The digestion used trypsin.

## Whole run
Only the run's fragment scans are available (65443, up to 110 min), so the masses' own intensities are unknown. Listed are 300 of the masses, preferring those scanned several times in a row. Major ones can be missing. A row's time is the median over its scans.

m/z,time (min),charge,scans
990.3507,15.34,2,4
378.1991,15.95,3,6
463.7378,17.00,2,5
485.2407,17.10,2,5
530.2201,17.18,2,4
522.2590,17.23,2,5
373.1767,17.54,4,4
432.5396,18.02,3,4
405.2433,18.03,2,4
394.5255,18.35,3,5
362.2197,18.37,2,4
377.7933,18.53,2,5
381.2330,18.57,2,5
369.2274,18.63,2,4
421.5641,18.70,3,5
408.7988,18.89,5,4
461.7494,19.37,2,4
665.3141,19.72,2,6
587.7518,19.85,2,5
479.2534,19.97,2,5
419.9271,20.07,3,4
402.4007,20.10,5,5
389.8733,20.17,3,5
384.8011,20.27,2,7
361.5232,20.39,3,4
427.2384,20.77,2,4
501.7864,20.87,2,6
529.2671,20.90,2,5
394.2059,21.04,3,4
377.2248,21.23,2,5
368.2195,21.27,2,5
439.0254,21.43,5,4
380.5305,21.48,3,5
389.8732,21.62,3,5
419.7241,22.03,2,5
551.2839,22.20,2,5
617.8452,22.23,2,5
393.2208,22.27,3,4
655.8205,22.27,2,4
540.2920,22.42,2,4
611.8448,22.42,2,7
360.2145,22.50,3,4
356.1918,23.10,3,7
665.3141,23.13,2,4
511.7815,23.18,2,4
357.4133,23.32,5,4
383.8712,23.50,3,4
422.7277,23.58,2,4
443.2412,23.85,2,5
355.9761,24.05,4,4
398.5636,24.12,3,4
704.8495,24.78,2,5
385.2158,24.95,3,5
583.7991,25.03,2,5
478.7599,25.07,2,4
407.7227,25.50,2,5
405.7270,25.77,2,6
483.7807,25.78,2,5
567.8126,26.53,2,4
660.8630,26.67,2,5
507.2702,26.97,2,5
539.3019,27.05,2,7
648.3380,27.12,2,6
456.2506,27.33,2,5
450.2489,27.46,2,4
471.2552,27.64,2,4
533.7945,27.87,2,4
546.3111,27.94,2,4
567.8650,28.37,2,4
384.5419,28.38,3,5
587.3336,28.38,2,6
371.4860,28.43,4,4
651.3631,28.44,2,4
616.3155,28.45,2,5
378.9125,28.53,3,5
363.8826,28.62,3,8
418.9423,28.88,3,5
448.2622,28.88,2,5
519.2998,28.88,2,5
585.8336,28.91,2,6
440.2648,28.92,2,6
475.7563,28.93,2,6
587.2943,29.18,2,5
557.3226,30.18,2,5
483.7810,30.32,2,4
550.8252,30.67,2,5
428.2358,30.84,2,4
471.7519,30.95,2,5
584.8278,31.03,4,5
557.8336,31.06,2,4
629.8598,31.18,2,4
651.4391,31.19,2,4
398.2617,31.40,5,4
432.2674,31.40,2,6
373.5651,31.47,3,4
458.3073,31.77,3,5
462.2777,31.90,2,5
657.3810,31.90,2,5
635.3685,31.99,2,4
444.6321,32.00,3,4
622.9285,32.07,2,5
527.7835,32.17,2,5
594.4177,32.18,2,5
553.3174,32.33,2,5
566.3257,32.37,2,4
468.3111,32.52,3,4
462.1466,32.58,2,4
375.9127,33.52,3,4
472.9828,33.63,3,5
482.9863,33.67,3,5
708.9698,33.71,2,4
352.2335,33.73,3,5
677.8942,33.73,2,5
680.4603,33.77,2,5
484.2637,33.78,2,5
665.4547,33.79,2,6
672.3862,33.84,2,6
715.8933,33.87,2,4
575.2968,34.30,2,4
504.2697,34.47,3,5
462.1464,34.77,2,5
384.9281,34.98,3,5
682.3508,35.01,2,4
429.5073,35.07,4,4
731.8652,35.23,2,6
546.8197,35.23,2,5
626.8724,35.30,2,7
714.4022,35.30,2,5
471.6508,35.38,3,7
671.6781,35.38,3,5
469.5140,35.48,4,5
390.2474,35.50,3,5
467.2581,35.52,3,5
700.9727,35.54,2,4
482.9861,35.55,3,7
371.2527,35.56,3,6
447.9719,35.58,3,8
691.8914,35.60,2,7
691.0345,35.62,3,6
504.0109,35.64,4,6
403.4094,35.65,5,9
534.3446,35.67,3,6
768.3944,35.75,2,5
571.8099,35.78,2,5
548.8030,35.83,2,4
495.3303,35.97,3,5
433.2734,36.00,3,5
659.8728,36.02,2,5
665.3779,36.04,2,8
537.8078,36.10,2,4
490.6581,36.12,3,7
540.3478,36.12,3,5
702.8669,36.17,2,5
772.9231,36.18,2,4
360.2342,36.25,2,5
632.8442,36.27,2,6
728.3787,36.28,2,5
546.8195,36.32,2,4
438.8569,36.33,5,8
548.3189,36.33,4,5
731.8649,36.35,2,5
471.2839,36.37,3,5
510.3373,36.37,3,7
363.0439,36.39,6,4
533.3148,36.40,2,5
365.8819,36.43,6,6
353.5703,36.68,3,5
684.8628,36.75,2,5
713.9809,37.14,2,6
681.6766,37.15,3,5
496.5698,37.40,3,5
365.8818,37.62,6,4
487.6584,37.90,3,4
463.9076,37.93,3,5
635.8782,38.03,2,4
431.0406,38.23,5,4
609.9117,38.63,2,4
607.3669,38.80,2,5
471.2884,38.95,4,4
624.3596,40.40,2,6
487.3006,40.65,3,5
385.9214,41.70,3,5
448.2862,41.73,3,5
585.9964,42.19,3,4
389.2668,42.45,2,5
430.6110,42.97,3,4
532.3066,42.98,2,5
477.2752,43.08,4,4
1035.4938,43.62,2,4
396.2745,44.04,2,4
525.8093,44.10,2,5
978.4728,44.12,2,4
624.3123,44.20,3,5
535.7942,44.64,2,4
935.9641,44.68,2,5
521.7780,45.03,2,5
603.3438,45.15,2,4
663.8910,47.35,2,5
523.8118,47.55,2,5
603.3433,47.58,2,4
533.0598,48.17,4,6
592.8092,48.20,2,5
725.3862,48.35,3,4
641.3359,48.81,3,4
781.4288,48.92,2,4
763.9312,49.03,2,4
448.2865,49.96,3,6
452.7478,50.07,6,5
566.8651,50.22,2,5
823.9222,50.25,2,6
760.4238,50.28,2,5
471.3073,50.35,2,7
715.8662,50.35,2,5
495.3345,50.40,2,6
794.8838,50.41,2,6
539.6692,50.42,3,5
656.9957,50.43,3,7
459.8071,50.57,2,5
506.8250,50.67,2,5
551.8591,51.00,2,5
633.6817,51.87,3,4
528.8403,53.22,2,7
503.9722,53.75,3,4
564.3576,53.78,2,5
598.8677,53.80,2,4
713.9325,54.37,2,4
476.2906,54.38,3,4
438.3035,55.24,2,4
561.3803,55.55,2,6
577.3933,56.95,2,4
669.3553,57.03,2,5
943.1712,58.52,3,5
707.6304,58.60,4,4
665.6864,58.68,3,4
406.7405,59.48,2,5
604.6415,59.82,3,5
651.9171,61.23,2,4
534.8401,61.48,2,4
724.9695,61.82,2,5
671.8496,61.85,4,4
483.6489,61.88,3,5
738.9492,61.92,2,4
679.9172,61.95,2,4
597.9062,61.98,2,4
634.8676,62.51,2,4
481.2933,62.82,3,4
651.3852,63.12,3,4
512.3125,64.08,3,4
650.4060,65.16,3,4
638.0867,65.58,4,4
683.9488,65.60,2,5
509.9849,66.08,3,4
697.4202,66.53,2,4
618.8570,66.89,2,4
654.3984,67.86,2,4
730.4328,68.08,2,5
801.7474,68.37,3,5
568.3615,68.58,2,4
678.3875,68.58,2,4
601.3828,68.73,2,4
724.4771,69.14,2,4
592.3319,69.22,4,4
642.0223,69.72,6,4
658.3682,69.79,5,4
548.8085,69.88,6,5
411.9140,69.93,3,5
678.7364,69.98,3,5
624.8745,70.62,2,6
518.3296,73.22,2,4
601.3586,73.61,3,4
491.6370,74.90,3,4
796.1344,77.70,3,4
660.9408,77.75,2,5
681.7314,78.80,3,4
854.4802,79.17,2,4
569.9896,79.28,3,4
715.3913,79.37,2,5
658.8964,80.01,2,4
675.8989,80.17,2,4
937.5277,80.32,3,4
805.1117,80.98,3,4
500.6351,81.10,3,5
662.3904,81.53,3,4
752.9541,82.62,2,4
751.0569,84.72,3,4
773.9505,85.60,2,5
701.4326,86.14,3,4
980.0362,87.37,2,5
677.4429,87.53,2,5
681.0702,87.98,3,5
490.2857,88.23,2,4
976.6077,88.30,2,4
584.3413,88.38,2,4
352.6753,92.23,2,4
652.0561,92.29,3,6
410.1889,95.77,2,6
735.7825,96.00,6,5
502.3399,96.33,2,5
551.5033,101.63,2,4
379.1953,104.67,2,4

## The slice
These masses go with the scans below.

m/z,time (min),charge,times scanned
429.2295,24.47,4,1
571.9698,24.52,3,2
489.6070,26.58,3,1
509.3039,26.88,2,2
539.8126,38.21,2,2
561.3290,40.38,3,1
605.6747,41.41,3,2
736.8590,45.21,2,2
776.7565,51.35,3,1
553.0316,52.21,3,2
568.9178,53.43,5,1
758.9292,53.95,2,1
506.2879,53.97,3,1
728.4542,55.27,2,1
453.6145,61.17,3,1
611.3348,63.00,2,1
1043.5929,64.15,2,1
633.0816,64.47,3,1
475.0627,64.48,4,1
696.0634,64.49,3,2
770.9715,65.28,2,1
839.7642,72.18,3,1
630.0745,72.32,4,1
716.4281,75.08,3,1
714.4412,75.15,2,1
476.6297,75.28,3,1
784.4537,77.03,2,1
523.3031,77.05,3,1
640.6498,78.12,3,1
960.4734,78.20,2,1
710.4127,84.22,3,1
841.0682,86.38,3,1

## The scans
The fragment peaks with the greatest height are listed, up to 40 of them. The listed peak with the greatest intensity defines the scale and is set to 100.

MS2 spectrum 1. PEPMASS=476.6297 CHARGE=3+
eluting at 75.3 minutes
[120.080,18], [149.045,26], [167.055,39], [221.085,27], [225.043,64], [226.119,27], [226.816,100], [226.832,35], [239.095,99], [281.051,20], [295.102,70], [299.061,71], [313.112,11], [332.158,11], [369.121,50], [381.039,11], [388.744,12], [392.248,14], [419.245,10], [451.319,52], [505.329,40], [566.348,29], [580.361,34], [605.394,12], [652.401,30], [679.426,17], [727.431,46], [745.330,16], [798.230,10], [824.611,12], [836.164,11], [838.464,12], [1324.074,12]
Top hit: (tmtpro)-SIFPIDK(tmtpro) [confident, 99%]
What each peak is:
  451.319 y1
  566.348 y2
  679.426 y3
  388.744 y4++
  392.248 b1
  505.329 b2
  652.401 b3
  120.080 Imm-F

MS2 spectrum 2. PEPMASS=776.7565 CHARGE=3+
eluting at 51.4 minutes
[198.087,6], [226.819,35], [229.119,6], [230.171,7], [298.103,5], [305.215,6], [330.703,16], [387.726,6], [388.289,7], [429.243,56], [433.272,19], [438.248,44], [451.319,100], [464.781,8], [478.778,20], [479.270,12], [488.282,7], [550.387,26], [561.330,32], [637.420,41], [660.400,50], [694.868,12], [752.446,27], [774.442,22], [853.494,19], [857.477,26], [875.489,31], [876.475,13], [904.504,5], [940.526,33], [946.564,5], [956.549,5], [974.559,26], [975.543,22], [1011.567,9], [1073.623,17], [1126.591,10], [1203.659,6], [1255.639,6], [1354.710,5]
Top hit: (tmtpro)-QQVNTVVEN(deam)ASTDSVK(tmtpro) [fairly confident, 95%]
What each peak is:
  451.319 y1
  550.387 y2
  637.420 y3
  752.446 y4
  853.494 y5
  940.526 y6
  1011.567 y7
  1126.591 y8
  1255.639 y9
  1354.710 y10
  433.272 b1
  561.330 b2
  660.400 b3
  774.442 b4
  875.489 b5
  974.559 b6
  1073.623 b7
  857.477 b5-H2O
  956.549 b6-H2O
  946.564 a6
  229.119 VE internal
  305.215 whole tag

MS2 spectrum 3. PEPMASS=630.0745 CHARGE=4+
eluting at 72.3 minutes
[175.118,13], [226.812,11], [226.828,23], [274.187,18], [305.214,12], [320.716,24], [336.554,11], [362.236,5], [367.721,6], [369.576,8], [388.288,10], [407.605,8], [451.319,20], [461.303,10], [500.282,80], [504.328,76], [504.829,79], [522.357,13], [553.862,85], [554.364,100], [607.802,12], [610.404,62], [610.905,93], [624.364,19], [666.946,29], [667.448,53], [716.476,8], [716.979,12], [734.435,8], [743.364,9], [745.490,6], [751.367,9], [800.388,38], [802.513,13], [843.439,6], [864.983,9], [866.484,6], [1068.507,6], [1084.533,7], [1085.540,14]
Top hit: (tmtpro)-WTNHWNAGFTYTPDAK(tmtpro) [fairly confident, 90%]
What each peak is:
  451.319 y1
  522.357 y2
  734.435 y4
  367.721 y4++
  843.439 b4
  607.802 b7++
  751.367 b10-H2O++
  305.214 whole tag
Probably mixed in: (tmtpro)-GVNK(tmtpro)VILVGNLGQDPEVR (4+), giving y1 175.118, y2 274.187, b2 461.303, y4 500.282, y6 743.364, y7 800.388, y10 1084.533

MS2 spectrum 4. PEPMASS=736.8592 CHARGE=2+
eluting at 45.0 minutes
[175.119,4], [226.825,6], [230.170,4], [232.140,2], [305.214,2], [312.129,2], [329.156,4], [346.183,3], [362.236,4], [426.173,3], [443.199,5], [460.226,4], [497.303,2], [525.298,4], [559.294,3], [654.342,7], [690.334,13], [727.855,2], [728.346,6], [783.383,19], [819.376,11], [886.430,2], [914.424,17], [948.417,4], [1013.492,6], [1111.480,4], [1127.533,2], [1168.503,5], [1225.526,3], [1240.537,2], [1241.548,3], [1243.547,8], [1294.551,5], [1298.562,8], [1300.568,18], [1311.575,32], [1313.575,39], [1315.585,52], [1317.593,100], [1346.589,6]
Top hit: (tmtpro)-GYEEMVNNGR [confident, 99%]
What each peak is:
  175.119 y1
  232.140 y2
  346.183 y3
  460.226 y4
  559.294 y5
  690.334 y6
  819.376 y7
  948.417 y8
  1111.480 y9
  362.236 b1
  525.298 b2
  654.342 b3
  783.383 b4
  914.424 b5
  1013.492 b6
  1127.533 b7
  329.156 y3-NH3
  443.199 y4-NH3
  497.303 a2
  886.430 a5
  727.855 parent-H2O++
  728.346 parent-NH3++
  305.214 whole tag

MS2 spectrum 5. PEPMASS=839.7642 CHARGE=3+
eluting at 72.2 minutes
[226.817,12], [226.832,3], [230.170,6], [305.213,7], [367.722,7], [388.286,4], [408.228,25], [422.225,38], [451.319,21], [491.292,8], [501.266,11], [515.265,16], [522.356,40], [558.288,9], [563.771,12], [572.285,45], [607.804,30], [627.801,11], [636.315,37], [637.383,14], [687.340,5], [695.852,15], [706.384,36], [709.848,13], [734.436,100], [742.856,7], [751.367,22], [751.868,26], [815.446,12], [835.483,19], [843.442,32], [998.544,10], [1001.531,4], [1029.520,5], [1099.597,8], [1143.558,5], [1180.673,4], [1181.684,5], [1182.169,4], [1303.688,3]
The same neutral mass as scan 3, at another charge and at about the same time. The peaks in common include that scan's b4, b7++, y1, y2, y4 and y4++.
Top hit: (tmtpro)-WTNHWNAGFTYTPDAK(tmtpro) [confident, 99%]
What each peak is:
  451.319 y1
  522.356 y2
  637.383 y3
  734.436 y4
  367.722 y4++
  835.483 y5
  998.544 y6
  1099.597 y7
  1303.688 y9
  491.292 b1
  706.384 b3
  843.442 b4
  422.225 b4++
  1029.520 b5
  515.265 b5++
  1143.558 b6
  572.285 b6++
  607.804 b7++
  636.315 b8++
  709.848 b9++
  563.771 b6-NH3++
  627.801 b8-NH3++
  751.367 b10-H2O++
  815.446 a4
  1001.531 a5
  305.213 whole tag
  751.868 b10-H2O++ M+1

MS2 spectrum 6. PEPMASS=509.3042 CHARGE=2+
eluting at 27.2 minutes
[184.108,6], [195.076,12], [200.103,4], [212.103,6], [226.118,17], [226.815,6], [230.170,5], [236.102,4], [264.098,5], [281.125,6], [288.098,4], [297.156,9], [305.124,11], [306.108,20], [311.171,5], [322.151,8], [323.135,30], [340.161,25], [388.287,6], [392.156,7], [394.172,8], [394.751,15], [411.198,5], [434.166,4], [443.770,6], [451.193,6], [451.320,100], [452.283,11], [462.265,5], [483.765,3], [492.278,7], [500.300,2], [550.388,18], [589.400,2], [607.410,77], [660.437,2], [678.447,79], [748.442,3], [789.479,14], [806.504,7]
Top hit: NPQAGVK(tmtpro) [confident, 99%]
What each peak is:
  451.320 y1
  550.388 y2
  607.410 y3
  678.447 y4
  806.504 y5
  452.283 y6++
  212.103 b2
  340.161 b3
  411.198 b4
  589.400 y3-H2O
  660.437 y4-H2O
  789.479 y5-NH3
  443.770 y6-NH3++
  195.076 b2-NH3
  322.151 b3-H2O
  323.135 b3-NH3
  394.172 b4-NH3
  451.193 b5-NH3
  184.108 a2
  500.300 parent-H2O++
  200.103 QA internal
  226.118 PQ internal
  297.156 PQA internal

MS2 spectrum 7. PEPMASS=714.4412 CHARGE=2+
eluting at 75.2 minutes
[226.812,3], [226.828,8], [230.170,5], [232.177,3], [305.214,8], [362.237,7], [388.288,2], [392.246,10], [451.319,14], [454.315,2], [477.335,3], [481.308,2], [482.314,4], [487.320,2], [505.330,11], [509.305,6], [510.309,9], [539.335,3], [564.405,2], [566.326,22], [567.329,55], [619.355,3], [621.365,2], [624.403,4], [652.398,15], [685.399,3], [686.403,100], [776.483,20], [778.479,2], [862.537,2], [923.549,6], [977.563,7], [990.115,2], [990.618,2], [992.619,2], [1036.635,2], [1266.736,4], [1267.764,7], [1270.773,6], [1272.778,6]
Same neutral mass as scan 1, in a different charge state and at about the same time. The peaks in common include that scan's b1, b2, b3 and y1.
Top hit: (tmtpro)-SIFPIDK(tmtpro) [confident, 99%]
What each peak is:
  451.319 y1
  776.483 y4
  923.549 y5
  1036.635 y6
  392.246 b1
  505.330 b2
  652.398 b3
  862.537 b5
  977.563 b6
  510.309 y6-NH3++
  487.320 b2-H2O
  477.335 a2
  624.403 a3
  305.214 whole tag

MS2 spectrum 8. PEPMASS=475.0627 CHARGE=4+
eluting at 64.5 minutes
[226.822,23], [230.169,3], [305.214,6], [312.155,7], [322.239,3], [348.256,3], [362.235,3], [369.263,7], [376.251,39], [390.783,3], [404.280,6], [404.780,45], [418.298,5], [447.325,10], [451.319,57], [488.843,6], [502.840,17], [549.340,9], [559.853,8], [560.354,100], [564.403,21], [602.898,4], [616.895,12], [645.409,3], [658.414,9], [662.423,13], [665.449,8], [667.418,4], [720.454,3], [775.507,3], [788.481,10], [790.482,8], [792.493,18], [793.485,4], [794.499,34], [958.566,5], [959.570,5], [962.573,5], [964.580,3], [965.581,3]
Top hit: (tmtpro)-K(tmtpro)APVDITIK(tmtpro) [confident, 99%]
What each peak is:
  451.319 y1
  564.403 y2
  665.449 y3
  369.263 b1++
  404.780 b2++
  502.840 b4++
  560.354 b5++
  616.895 b6++
  667.418 b7++
  658.414 b7-H2O++
  312.155 PVD internal
  305.214 whole tag

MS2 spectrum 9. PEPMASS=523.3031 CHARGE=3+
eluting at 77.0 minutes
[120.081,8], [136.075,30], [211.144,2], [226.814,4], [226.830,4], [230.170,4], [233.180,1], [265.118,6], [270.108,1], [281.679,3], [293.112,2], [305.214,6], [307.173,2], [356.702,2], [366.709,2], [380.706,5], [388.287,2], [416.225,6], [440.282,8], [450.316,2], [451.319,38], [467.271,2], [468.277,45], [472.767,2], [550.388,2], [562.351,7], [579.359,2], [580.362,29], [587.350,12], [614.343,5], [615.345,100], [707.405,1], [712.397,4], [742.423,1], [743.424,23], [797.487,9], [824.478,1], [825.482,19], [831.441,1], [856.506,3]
Top hit: (tmtpro)-YFPLYEK(tmtpro) [confident, 99%]
What each peak is:
  451.319 y1
  580.362 y2
  743.424 y3
  856.506 y4
  468.277 b1
  615.345 b2
  712.397 b3
  825.482 b4
  562.351 y2-H2O
  281.679 y2-H2O++
  440.282 a1
  587.350 a2
  797.487 a4
  211.144 PL internal
  265.118 YE-CO internal
  293.112 YE internal
  120.081 Imm-F
  136.075 Imm-Y
  305.214 whole tag

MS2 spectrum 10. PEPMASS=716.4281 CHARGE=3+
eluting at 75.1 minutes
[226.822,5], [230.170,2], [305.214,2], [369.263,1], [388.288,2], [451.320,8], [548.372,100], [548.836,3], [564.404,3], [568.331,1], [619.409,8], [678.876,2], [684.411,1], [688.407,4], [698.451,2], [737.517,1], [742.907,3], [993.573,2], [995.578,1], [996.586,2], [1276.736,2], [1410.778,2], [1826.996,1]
Top hit: (tmtpro)-K(tmtpro)PFDMEQVLK(tmtpro) [fairly confident, 90%]
What each peak is:
  451.320 y1
  564.404 y2
  737.517 b1
  369.263 b1++
  548.836 b4++
  678.876 b6++
  742.907 b7++
  305.214 whole tag

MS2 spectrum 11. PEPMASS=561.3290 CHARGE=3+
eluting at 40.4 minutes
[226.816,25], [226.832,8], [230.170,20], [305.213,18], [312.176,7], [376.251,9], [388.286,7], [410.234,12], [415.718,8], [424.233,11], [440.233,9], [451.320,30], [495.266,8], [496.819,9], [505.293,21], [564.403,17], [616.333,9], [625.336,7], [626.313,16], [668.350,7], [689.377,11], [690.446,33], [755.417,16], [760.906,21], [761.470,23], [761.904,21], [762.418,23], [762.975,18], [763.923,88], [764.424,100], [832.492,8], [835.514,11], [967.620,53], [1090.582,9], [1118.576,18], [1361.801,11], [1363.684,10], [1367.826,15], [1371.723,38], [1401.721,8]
Top hit: (tmtpro)-REQEAAELK(tmtpro) [fairly confident, 90%]
What each peak is:
  451.320 y1
  564.403 y2
  835.514 y5
  424.233 b4++
  495.266 b6++
  1118.576 b7
  616.333 b8++
  415.718 b4-NH3++
  1090.582 a7
  305.213 whole tag

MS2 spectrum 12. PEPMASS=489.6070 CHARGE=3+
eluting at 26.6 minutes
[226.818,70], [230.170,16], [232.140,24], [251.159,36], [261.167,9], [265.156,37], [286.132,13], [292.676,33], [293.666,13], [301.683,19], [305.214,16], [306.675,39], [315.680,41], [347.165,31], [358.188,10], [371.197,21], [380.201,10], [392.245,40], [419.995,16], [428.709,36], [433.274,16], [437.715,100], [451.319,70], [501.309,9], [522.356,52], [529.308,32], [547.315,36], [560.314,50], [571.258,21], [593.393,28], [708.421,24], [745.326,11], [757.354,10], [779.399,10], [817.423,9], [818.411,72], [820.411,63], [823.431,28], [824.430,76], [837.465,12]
Top hit: (tmtpro)-SHTEDAAK(tmtpro) [confident, 99%]
What each peak is:
  451.319 y1
  522.356 y2
  593.393 y3
  708.421 y4
  837.465 y5
  392.245 b1
  529.308 b2
  265.156 b2++
  315.680 b3++
  380.201 b4++
  437.715 b5++
  306.675 b3-H2O++
  371.197 b4-H2O++
  428.709 b5-H2O++
  501.309 a2
  305.214 whole tag

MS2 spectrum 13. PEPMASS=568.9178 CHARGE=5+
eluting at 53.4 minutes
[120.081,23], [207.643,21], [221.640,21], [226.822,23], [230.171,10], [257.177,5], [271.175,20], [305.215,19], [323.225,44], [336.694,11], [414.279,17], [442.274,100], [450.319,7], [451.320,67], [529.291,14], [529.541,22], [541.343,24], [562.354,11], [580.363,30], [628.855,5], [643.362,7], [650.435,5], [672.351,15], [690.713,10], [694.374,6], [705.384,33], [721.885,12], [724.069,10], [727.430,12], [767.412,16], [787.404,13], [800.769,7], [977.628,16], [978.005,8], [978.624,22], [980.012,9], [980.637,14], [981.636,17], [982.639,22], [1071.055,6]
Top hit: unidentified

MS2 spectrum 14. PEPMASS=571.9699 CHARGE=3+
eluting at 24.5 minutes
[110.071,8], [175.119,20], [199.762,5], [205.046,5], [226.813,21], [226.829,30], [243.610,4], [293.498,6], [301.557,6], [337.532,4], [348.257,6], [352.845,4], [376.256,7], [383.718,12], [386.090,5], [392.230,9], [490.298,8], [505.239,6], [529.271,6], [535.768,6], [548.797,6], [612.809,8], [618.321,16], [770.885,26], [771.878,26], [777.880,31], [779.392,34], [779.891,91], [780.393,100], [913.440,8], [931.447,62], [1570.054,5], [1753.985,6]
Top hit: (tmtpro)-ANHRPSELSGGER [confident, 99%]
What each peak is:
  175.119 y1
  505.239 y5
  618.321 y6
  931.447 y9
  612.809 y11++
  376.256 b1
  490.298 b2
  392.230 b4++
  548.797 b7++
  913.440 y9-H2O
  535.768 y10-NH3++
  383.718 b4-NH3++
  348.257 a1
  110.071 Imm-H

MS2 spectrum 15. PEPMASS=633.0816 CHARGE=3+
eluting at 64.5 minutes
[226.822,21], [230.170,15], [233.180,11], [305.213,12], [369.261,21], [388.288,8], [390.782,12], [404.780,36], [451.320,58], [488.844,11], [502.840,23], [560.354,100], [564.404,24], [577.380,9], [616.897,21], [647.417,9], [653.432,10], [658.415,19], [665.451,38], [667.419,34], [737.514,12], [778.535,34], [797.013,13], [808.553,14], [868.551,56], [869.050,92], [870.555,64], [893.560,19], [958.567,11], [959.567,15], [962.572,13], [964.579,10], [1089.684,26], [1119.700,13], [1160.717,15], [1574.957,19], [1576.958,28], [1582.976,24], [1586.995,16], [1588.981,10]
Same neutral mass as scan 8, in a different charge state and at about the same time. Shared peaks include scan 8's b2++, b4++, b5++, b6++, b7++, y1, y2 and y3.
Top hit: (tmtpro)-K(tmtpro)APVDITIK(tmtpro) [confident, 99%]
What each peak is:
  451.320 y1
  564.404 y2
  665.451 y3
  778.535 y4
  893.560 y5
  1089.684 y7
  1160.717 y8
  737.514 b1
  369.261 b1++
  808.553 b2
  404.780 b2++
  502.840 b4++
  1119.700 b5
  560.354 b5++
  616.897 b6++
  667.419 b7++
  658.415 b7-H2O++
  305.213 whole tag

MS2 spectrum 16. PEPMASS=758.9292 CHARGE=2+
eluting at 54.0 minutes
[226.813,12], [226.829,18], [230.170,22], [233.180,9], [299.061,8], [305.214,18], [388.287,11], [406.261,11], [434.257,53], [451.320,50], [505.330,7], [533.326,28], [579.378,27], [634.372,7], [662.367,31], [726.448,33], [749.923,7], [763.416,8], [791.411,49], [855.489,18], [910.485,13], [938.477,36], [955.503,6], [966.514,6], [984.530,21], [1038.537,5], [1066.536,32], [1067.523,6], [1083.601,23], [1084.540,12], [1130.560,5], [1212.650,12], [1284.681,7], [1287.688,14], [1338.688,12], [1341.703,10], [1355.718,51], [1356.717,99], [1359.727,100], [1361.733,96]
Top hit: (tmtpro)-EVEEFQK(tmtpro) [confident, 99%]
What each peak is:
  451.320 y1
  579.378 y2
  726.448 y3
  855.489 y4
  984.530 y5
  1083.601 y6
  434.257 b1
  533.326 b2
  662.367 b3
  791.411 b4
  938.477 b5
  1066.536 b6
  966.514 y5-H2O
  406.261 a1
  505.330 a2
  634.372 a3
  763.416 a4
  910.485 a5
  1038.537 a6
  749.923 parent-H2O++
  305.214 whole tag

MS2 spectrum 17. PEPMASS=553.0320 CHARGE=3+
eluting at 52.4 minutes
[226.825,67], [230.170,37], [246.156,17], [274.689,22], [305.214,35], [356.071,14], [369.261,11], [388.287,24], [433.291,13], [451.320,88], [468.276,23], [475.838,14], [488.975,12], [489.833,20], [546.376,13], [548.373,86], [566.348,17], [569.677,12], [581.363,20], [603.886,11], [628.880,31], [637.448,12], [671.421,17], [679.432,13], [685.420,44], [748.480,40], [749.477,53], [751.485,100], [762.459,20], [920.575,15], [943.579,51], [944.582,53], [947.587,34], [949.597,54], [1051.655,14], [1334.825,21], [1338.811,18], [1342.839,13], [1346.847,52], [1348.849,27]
Top hit: (tmtpro)-K(tmtpro)GALLDK(tmtpro) [fairly confident, 95%]
What each peak is:
  451.320 y1
  566.348 y2
  679.432 y3
  920.575 y6
  369.261 b1++
  433.291 b3++
  489.833 b4++
  546.376 b5++
  603.886 b6++
  305.214 whole tag

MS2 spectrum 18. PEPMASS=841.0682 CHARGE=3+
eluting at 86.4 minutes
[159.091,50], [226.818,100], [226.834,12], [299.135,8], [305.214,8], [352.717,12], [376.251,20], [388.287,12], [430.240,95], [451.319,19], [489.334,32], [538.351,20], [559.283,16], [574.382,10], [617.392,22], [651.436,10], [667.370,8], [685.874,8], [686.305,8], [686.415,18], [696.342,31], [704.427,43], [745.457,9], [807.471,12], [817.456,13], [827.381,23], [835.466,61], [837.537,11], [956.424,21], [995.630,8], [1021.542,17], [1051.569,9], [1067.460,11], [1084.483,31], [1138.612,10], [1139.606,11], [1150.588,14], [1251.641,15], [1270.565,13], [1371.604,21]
Top hit: (tmtpro)-ALQSMWETWQEMHEPGTR [confident, 99%]
What each peak is:
  430.240 y4
  559.283 y5
  696.342 y6
  827.381 y7
  956.424 y8
  1084.483 y9
  1270.565 y10
  1371.604 y11
  686.305 y11++
  376.251 b1
  489.334 b2
  617.392 b3
  704.427 b4
  835.466 b5
  1021.542 b6
  1150.588 b7
  1251.641 b8
  1067.460 y9-NH3
  686.415 b4-H2O
  817.456 b5-H2O
  807.471 a5
  159.091 Imm-W
  305.214 whole tag

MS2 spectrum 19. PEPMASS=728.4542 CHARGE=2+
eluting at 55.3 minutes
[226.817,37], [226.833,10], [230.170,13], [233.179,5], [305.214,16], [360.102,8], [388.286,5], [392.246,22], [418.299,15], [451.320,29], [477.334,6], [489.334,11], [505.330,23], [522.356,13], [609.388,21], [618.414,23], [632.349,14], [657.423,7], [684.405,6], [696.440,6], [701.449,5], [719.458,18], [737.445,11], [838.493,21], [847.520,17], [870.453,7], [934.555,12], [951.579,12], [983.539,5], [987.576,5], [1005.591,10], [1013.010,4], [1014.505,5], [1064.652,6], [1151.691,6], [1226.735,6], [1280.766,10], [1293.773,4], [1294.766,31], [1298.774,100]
Top hit: (tmtpro)-SILTQSAK(tmtpro) [confident, 99%]
What each peak is:
  451.320 y1
  522.356 y2
  609.388 y3
  737.445 y4
  838.493 y5
  951.579 y6
  392.246 b1
  505.330 b2
  618.414 b3
  719.458 b4
  847.520 b5
  934.555 b6
  1005.591 b7
  701.449 b4-H2O
  987.576 b7-H2O
  477.334 a2
  305.214 whole tag

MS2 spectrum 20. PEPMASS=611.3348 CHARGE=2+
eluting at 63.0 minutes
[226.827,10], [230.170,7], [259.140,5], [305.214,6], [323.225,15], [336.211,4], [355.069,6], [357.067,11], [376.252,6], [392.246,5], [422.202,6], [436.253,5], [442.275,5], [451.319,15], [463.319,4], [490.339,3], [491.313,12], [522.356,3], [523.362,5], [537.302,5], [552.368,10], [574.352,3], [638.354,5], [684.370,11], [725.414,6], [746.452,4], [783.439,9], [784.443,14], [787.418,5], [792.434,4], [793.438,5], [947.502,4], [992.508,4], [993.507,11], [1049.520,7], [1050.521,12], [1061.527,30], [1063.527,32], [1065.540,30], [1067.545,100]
Top hit: (tmtpro)-MTFVYTR [fairly confident, 90%]
What each peak is:
  436.253 b1
  537.302 b2
  684.370 b3
  783.439 b4
  259.140 y2-NH3
  422.202 y3-NH3
  305.214 whole tag

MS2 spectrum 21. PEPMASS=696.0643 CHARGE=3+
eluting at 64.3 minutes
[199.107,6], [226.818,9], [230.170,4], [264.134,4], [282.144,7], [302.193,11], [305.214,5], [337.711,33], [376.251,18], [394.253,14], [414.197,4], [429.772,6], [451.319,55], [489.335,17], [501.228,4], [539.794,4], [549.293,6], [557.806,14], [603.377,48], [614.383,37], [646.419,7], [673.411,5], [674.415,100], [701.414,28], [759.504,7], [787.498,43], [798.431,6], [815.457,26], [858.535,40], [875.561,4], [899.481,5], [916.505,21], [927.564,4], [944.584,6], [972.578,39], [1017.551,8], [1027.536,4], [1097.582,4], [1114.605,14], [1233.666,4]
Top hit: (tmtpro)-AINALANPTTNSYK(tmtpro) [confident, 99%]
What each peak is:
  451.319 y1
  614.383 y2
  701.414 y3
  815.457 y4
  916.505 y5
  1017.551 y6
  1114.605 y7
  557.806 y7++
  376.251 b1
  489.335 b2
  603.377 b3
  674.415 b4
  787.498 b5
  858.535 b6
  972.578 b7
  798.431 y4-NH3
  899.481 y5-NH3
  1097.582 y7-NH3
  549.293 y7-NH3++
  646.419 a4
  759.504 a5
  944.584 a7
  199.107 PT internal
  414.197 NPTT internal
  501.228 PTTNS internal
  305.214 whole tag

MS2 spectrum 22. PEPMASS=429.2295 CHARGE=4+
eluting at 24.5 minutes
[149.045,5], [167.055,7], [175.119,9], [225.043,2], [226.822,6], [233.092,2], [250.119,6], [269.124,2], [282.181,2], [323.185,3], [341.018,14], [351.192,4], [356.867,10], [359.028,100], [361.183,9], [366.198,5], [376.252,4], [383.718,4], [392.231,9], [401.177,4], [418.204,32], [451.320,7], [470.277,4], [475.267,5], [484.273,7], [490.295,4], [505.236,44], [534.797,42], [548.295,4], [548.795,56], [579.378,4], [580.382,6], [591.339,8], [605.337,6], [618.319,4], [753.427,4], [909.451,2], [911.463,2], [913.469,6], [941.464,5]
Same neutral mass as scan 14, in a different charge state and at about the same time. The peaks in common include scan 14's b1, b2, b4++, b7++, y1, y5 and y6.
Top hit: (tmtpro)-ANHRPSELSGGER [confident, 99%]
What each peak is:
  175.119 y1
  361.183 y3
  418.204 y4
  505.236 y5
  618.319 y6
  376.252 b1
  490.295 b2
  392.231 b4++
  484.273 b6++
  323.185 b6+++
  548.795 b7++
  366.198 b7+++
  605.337 b8++
  401.177 y4-NH3
  383.718 b4-NH3++
  475.267 b6-H2O++

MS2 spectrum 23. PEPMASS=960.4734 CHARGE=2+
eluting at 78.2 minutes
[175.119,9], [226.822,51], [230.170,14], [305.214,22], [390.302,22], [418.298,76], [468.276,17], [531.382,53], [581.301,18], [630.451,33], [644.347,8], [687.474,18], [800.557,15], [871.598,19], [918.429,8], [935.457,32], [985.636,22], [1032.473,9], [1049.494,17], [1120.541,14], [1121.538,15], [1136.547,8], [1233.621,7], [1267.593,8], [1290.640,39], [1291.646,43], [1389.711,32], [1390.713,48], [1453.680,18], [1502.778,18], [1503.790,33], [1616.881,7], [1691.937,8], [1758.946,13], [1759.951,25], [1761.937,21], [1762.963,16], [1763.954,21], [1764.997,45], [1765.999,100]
Top hit: (tmtpro)-YWMTFNEINNQR [fairly confident, 90%]
What each peak is:
  175.119 y1
  644.347 y5
  468.276 b1
  1389.711 b8
  305.214 whole tag
  1390.713 b8 M+1
Probably mixed in: (tmtpro)-LIVGLANPGAEYAATR (2+), giving b2 531.382, y5 581.301, b3 630.451, b4 687.474, b5 800.557, b6 871.598, y9 935.457, b7 985.636, y10 1049.494, y11 1120.541, y12 1233.621, y13 1290.640

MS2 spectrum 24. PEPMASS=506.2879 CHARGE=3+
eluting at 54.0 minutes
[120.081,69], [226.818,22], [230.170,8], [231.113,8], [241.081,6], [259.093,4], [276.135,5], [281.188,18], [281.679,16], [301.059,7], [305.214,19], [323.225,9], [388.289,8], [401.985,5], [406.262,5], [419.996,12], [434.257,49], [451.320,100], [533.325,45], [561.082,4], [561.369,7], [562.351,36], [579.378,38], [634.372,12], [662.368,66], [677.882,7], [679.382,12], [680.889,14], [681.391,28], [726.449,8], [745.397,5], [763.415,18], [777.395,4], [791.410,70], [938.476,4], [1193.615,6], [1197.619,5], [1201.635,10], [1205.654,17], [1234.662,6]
The same neutral mass as scan 16, at another charge and at about the same time. Shared peaks include that scan's b1, b2, b3, b4, b5, y1, y2 and y3.
Top hit: (tmtpro)-EVEEFQK(tmtpro) [confident, 99%]
What each peak is:
  451.320 y1
  579.378 y2
  726.449 y3
  434.257 b1
  533.325 b2
  662.368 b3
  791.410 b4
  938.476 b5
  561.369 y2-H2O
  562.351 y2-NH3
  281.679 y2-NH3++
  406.262 a1
  634.372 a3
  763.415 a4
  241.081 EE-H2O internal
  259.093 EE internal
  276.135 FQ internal
  120.081 Imm-F
  305.214 whole tag

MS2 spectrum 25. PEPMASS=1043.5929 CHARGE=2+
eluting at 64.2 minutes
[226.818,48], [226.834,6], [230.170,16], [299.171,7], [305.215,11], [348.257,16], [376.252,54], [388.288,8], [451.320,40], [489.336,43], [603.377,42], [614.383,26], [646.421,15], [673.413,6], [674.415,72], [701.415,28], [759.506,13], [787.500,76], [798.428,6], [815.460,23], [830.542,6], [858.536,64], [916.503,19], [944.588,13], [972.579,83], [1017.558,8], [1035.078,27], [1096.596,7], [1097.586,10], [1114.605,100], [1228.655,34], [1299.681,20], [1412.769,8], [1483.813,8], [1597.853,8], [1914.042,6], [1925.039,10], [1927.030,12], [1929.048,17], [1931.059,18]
Same neutral mass as scan 21, in a different charge state and at about the same time. Shared peaks include that scan's b7, y1, y2, y3, y4, y5, y6 and y7.
Top hit: (tmtpro)-AINALANPTTNSYK(tmtpro) [confident, 99%]
What each peak is:
  451.320 y1
  614.383 y2
  701.415 y3
  815.460 y4
  916.503 y5
  1017.558 y6
  1114.605 y7
  1228.655 y8
  1299.681 y9
  1412.769 y10
  1483.813 y11
  1597.853 y12
  376.252 b1
  489.336 b2
  603.377 b3
  674.415 b4
  787.500 b5
  858.536 b6
  972.579 b7
  798.428 y4-NH3
  1096.596 y7-H2O
  1097.586 y7-NH3
  348.257 a1
  646.421 a4
  759.506 a5
  830.542 a6
  944.588 a7
  1035.078 parent-NH3++
  299.171 INA internal
  305.215 whole tag

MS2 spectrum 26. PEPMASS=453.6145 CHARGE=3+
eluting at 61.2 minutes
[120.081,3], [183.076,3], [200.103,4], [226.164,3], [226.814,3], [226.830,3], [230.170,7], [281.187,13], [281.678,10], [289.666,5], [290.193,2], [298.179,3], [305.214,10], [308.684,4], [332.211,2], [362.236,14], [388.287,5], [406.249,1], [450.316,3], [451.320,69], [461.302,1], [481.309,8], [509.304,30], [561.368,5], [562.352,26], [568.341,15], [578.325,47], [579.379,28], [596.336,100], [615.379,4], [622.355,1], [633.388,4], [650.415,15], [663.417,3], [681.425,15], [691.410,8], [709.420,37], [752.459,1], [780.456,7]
Top hit: (tmtpro)-GFSLAQK(tmtpro) [confident, 98%]
What each peak is:
  451.320 y1
  226.164 y1++
  579.379 y2
  290.193 y2++
  650.415 y3
  362.236 b1
  509.304 b2
  596.336 b3
  709.420 b4
  780.456 b5
  561.368 y2-H2O
  562.352 y2-NH3
  281.678 y2-NH3++
  633.388 y3-NH3
  578.325 b3-H2O
  691.410 b4-H2O
  481.309 a2
  568.341 a3
  681.425 a4
  752.459 a5
  200.103 AQ internal
  120.081 Imm-F
  305.214 whole tag

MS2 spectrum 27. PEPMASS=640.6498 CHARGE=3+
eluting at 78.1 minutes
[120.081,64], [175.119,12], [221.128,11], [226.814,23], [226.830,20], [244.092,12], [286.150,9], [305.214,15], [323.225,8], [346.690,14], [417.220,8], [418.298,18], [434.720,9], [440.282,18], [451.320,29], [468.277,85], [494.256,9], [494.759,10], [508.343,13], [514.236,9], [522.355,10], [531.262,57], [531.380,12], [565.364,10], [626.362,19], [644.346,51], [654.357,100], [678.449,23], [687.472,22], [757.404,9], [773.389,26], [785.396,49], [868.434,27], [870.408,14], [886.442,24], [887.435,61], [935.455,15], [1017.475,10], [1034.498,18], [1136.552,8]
Same neutral mass as scan 23, in a different charge state and at about the same time. Shared peaks include that scan's b1, y1 and y5.
Top hit: (tmtpro)-YWMTFNEINNQR [confident, 99%]
What each peak is:
  175.119 y1
  417.220 y3
  531.262 y4
  644.346 y5
  773.389 y6
  887.435 y7
  1034.498 y8
  468.277 b1
  654.357 b2
  785.396 b3
  886.442 b4
  286.150 y2-NH3
  514.236 y4-NH3
  870.408 y7-NH3
  1017.475 y8-NH3
  868.434 b4-H2O
  440.282 a1
  626.362 a2
  757.404 a3
  244.092 NE internal
  120.081 Imm-F
  305.214 whole tag

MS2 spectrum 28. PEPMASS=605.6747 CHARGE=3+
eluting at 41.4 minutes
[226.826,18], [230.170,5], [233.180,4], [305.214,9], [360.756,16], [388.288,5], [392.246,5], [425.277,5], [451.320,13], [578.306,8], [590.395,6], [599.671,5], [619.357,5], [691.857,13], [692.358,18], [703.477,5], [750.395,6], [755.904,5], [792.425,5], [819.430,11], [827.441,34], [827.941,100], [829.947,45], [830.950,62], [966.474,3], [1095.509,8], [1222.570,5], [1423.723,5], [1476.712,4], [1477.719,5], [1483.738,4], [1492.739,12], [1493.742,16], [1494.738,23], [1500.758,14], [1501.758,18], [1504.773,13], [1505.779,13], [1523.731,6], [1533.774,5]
Top hit: (tmtpro)-SGETASEELRK(tmtpro) [confident, 99%]
What each peak is:
  451.320 y1
  360.756 y3++
  425.277 y4++
  619.357 y8++
  392.246 b1
  578.306 b3
  750.395 b5
  966.474 b7
  1095.509 b8
  590.395 y2-NH3
  703.477 y3-NH3
  599.671 parent-H2O+++
  305.214 whole tag

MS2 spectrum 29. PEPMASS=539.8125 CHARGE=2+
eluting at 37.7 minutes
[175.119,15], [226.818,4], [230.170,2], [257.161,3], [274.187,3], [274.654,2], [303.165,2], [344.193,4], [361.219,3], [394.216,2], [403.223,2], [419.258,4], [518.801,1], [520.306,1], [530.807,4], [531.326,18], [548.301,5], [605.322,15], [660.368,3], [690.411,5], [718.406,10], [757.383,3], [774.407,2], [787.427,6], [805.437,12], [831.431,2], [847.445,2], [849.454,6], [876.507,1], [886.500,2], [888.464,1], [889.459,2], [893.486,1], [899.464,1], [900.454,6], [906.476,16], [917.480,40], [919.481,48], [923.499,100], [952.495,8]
Top hit: (tmtpro)-NEGISVR [confident, 99%]
What each peak is:
  175.119 y1
  274.187 y2
  361.219 y3
  531.326 y5
  660.368 y6
  419.258 b1
  548.301 b2
  605.322 b3
  718.406 b4
  805.437 b5
  257.161 y2-NH3
  344.193 y3-NH3
  787.427 b5-H2O
  886.500 b6-H2O
  520.306 a2
  690.411 a4
  530.807 parent-H2O++

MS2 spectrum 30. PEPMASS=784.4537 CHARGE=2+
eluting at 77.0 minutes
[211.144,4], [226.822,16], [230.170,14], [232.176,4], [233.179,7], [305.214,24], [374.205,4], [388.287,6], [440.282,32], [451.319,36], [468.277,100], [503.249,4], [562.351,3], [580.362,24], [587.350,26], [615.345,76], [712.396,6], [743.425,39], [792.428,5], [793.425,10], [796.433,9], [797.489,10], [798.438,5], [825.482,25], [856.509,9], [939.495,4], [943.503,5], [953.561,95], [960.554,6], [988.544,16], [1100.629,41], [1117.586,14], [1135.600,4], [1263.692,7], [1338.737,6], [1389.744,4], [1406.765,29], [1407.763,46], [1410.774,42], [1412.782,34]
The same neutral mass as scan 9, in a different charge state and at about the same time. Recurring here: scan 9's b1, b2, b3, b4, y1, y2, y3 and y4.
Top hit: (tmtpro)-YFPLYEK(tmtpro) [confident, 99%]
What each peak is:
  451.319 y1
  580.362 y2
  743.425 y3
  856.509 y4
  953.561 y5
  1100.629 y6
  468.277 b1
  615.345 b2
  712.396 b3
  825.482 b4
  988.544 b5
  1117.586 b6
  562.351 y2-H2O
  440.282 a1
  587.350 a2
  797.489 a4
  960.554 a5
  211.144 PL internal
  374.205 PLY internal
  503.249 PLYE internal
  305.214 whole tag

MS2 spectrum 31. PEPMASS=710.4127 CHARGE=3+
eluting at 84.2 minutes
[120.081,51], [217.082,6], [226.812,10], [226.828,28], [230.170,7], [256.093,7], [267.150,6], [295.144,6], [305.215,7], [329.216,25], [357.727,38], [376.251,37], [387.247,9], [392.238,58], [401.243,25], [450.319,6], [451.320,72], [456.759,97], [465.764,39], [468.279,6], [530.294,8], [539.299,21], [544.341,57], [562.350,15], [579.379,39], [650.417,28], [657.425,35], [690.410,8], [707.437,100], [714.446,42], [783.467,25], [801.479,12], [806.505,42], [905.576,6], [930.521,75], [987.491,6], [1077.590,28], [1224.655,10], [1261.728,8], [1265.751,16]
Top hit: (tmtpro)-APALGSEFFVVGAQK(tmtpro) [confident, 99%]
What each peak is:
  451.320 y1
  579.379 y2
  650.417 y3
  707.437 y4
  806.505 y5
  905.576 y6
  376.251 b1
  544.341 b3
  657.425 b4
  714.446 b5
  801.479 b6
  930.521 b7
  1077.590 b8
  1224.655 b9
  562.350 y2-NH3
  690.410 y4-NH3
  783.467 b6-H2O
  217.082 SE internal
  267.150 FF-CO internal
  295.144 FF internal
  120.081 Imm-F
  305.215 whole tag

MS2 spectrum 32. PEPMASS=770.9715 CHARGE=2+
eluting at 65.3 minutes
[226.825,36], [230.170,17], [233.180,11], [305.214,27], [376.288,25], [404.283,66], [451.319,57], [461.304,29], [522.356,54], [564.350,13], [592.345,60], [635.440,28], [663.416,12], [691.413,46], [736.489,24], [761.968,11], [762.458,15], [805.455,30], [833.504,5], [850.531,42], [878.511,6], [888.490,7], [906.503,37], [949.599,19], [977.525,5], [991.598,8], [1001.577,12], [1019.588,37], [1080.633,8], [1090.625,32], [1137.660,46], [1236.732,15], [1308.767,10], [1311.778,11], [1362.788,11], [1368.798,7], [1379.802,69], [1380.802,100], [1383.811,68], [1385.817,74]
Top hit: (tmtpro)-VGMVNTLAK(tmtpro) [confident, 99%]
What each peak is:
  451.319 y1
  522.356 y2
  635.440 y3
  736.489 y4
  850.531 y5
  949.599 y6
  1080.633 y7
  1137.660 y8
  404.283 b1
  461.304 b2
  592.345 b3
  691.413 b4
  805.455 b5
  906.503 b6
  1019.588 b7
  1090.625 b8
  833.504 y5-NH3
  888.490 b6-H2O
  1001.577 b7-H2O
  376.288 a1
  564.350 a3
  663.416 a4
  878.511 a6
  991.598 a7
  761.968 parent-H2O++
  762.458 parent-NH3++
  305.214 whole tag

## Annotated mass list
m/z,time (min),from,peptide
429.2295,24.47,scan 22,(tmtpro)-ANHRPSELSGGER
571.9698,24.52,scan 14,(tmtpro)-ANHRPSELSGGER
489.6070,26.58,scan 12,(tmtpro)-SHTEDAAK(tmtpro)
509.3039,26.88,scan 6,NPQAGVK(tmtpro)
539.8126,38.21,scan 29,(tmtpro)-NEGISVR
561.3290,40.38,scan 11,(tmtpro)-REQEAAELK(tmtpro)
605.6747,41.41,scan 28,(tmtpro)-SGETASEELRK(tmtpro)
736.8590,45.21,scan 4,(tmtpro)-GYEEMVNNGR
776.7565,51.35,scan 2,(tmtpro)-QQVNTVVEN(deam)ASTDSVK(tmtpro)
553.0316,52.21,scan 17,(tmtpro)-K(tmtpro)GALLDK(tmtpro)
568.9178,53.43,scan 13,unknown
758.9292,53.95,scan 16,(tmtpro)-EVEEFQK(tmtpro)
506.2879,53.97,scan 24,(tmtpro)-EVEEFQK(tmtpro)
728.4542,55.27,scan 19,(tmtpro)-SILTQSAK(tmtpro)
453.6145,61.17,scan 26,(tmtpro)-GFSLAQK(tmtpro)
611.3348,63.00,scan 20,(tmtpro)-MTFVYTR
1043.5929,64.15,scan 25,(tmtpro)-AINALANPTTNSYK(tmtpro)
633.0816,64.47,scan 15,(tmtpro)-K(tmtpro)APVDITIK(tmtpro)
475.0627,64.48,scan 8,(tmtpro)-K(tmtpro)APVDITIK(tmtpro)
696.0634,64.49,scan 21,(tmtpro)-AINALANPTTNSYK(tmtpro)
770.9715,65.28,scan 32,(tmtpro)-VGMVNTLAK(tmtpro)
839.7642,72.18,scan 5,(tmtpro)-WTNHWNAGFTYTPDAK(tmtpro)
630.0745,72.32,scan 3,(tmtpro)-WTNHWNAGFTYTPDAK(tmtpro)
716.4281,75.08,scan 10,(tmtpro)-K(tmtpro)PFDMEQVLK(tmtpro)
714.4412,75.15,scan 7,(tmtpro)-SIFPIDK(tmtpro)
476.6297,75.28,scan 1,(tmtpro)-SIFPIDK(tmtpro)
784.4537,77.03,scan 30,(tmtpro)-YFPLYEK(tmtpro)
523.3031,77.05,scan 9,(tmtpro)-YFPLYEK(tmtpro)
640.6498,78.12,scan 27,(tmtpro)-YWMTFNEINNQR
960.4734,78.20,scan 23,(tmtpro)-YWMTFNEINNQR
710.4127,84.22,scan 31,(tmtpro)-APALGSEFFVVGAQK(tmtpro)
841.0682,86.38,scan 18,(tmtpro)-ALQSMWETWQEMHEPGTR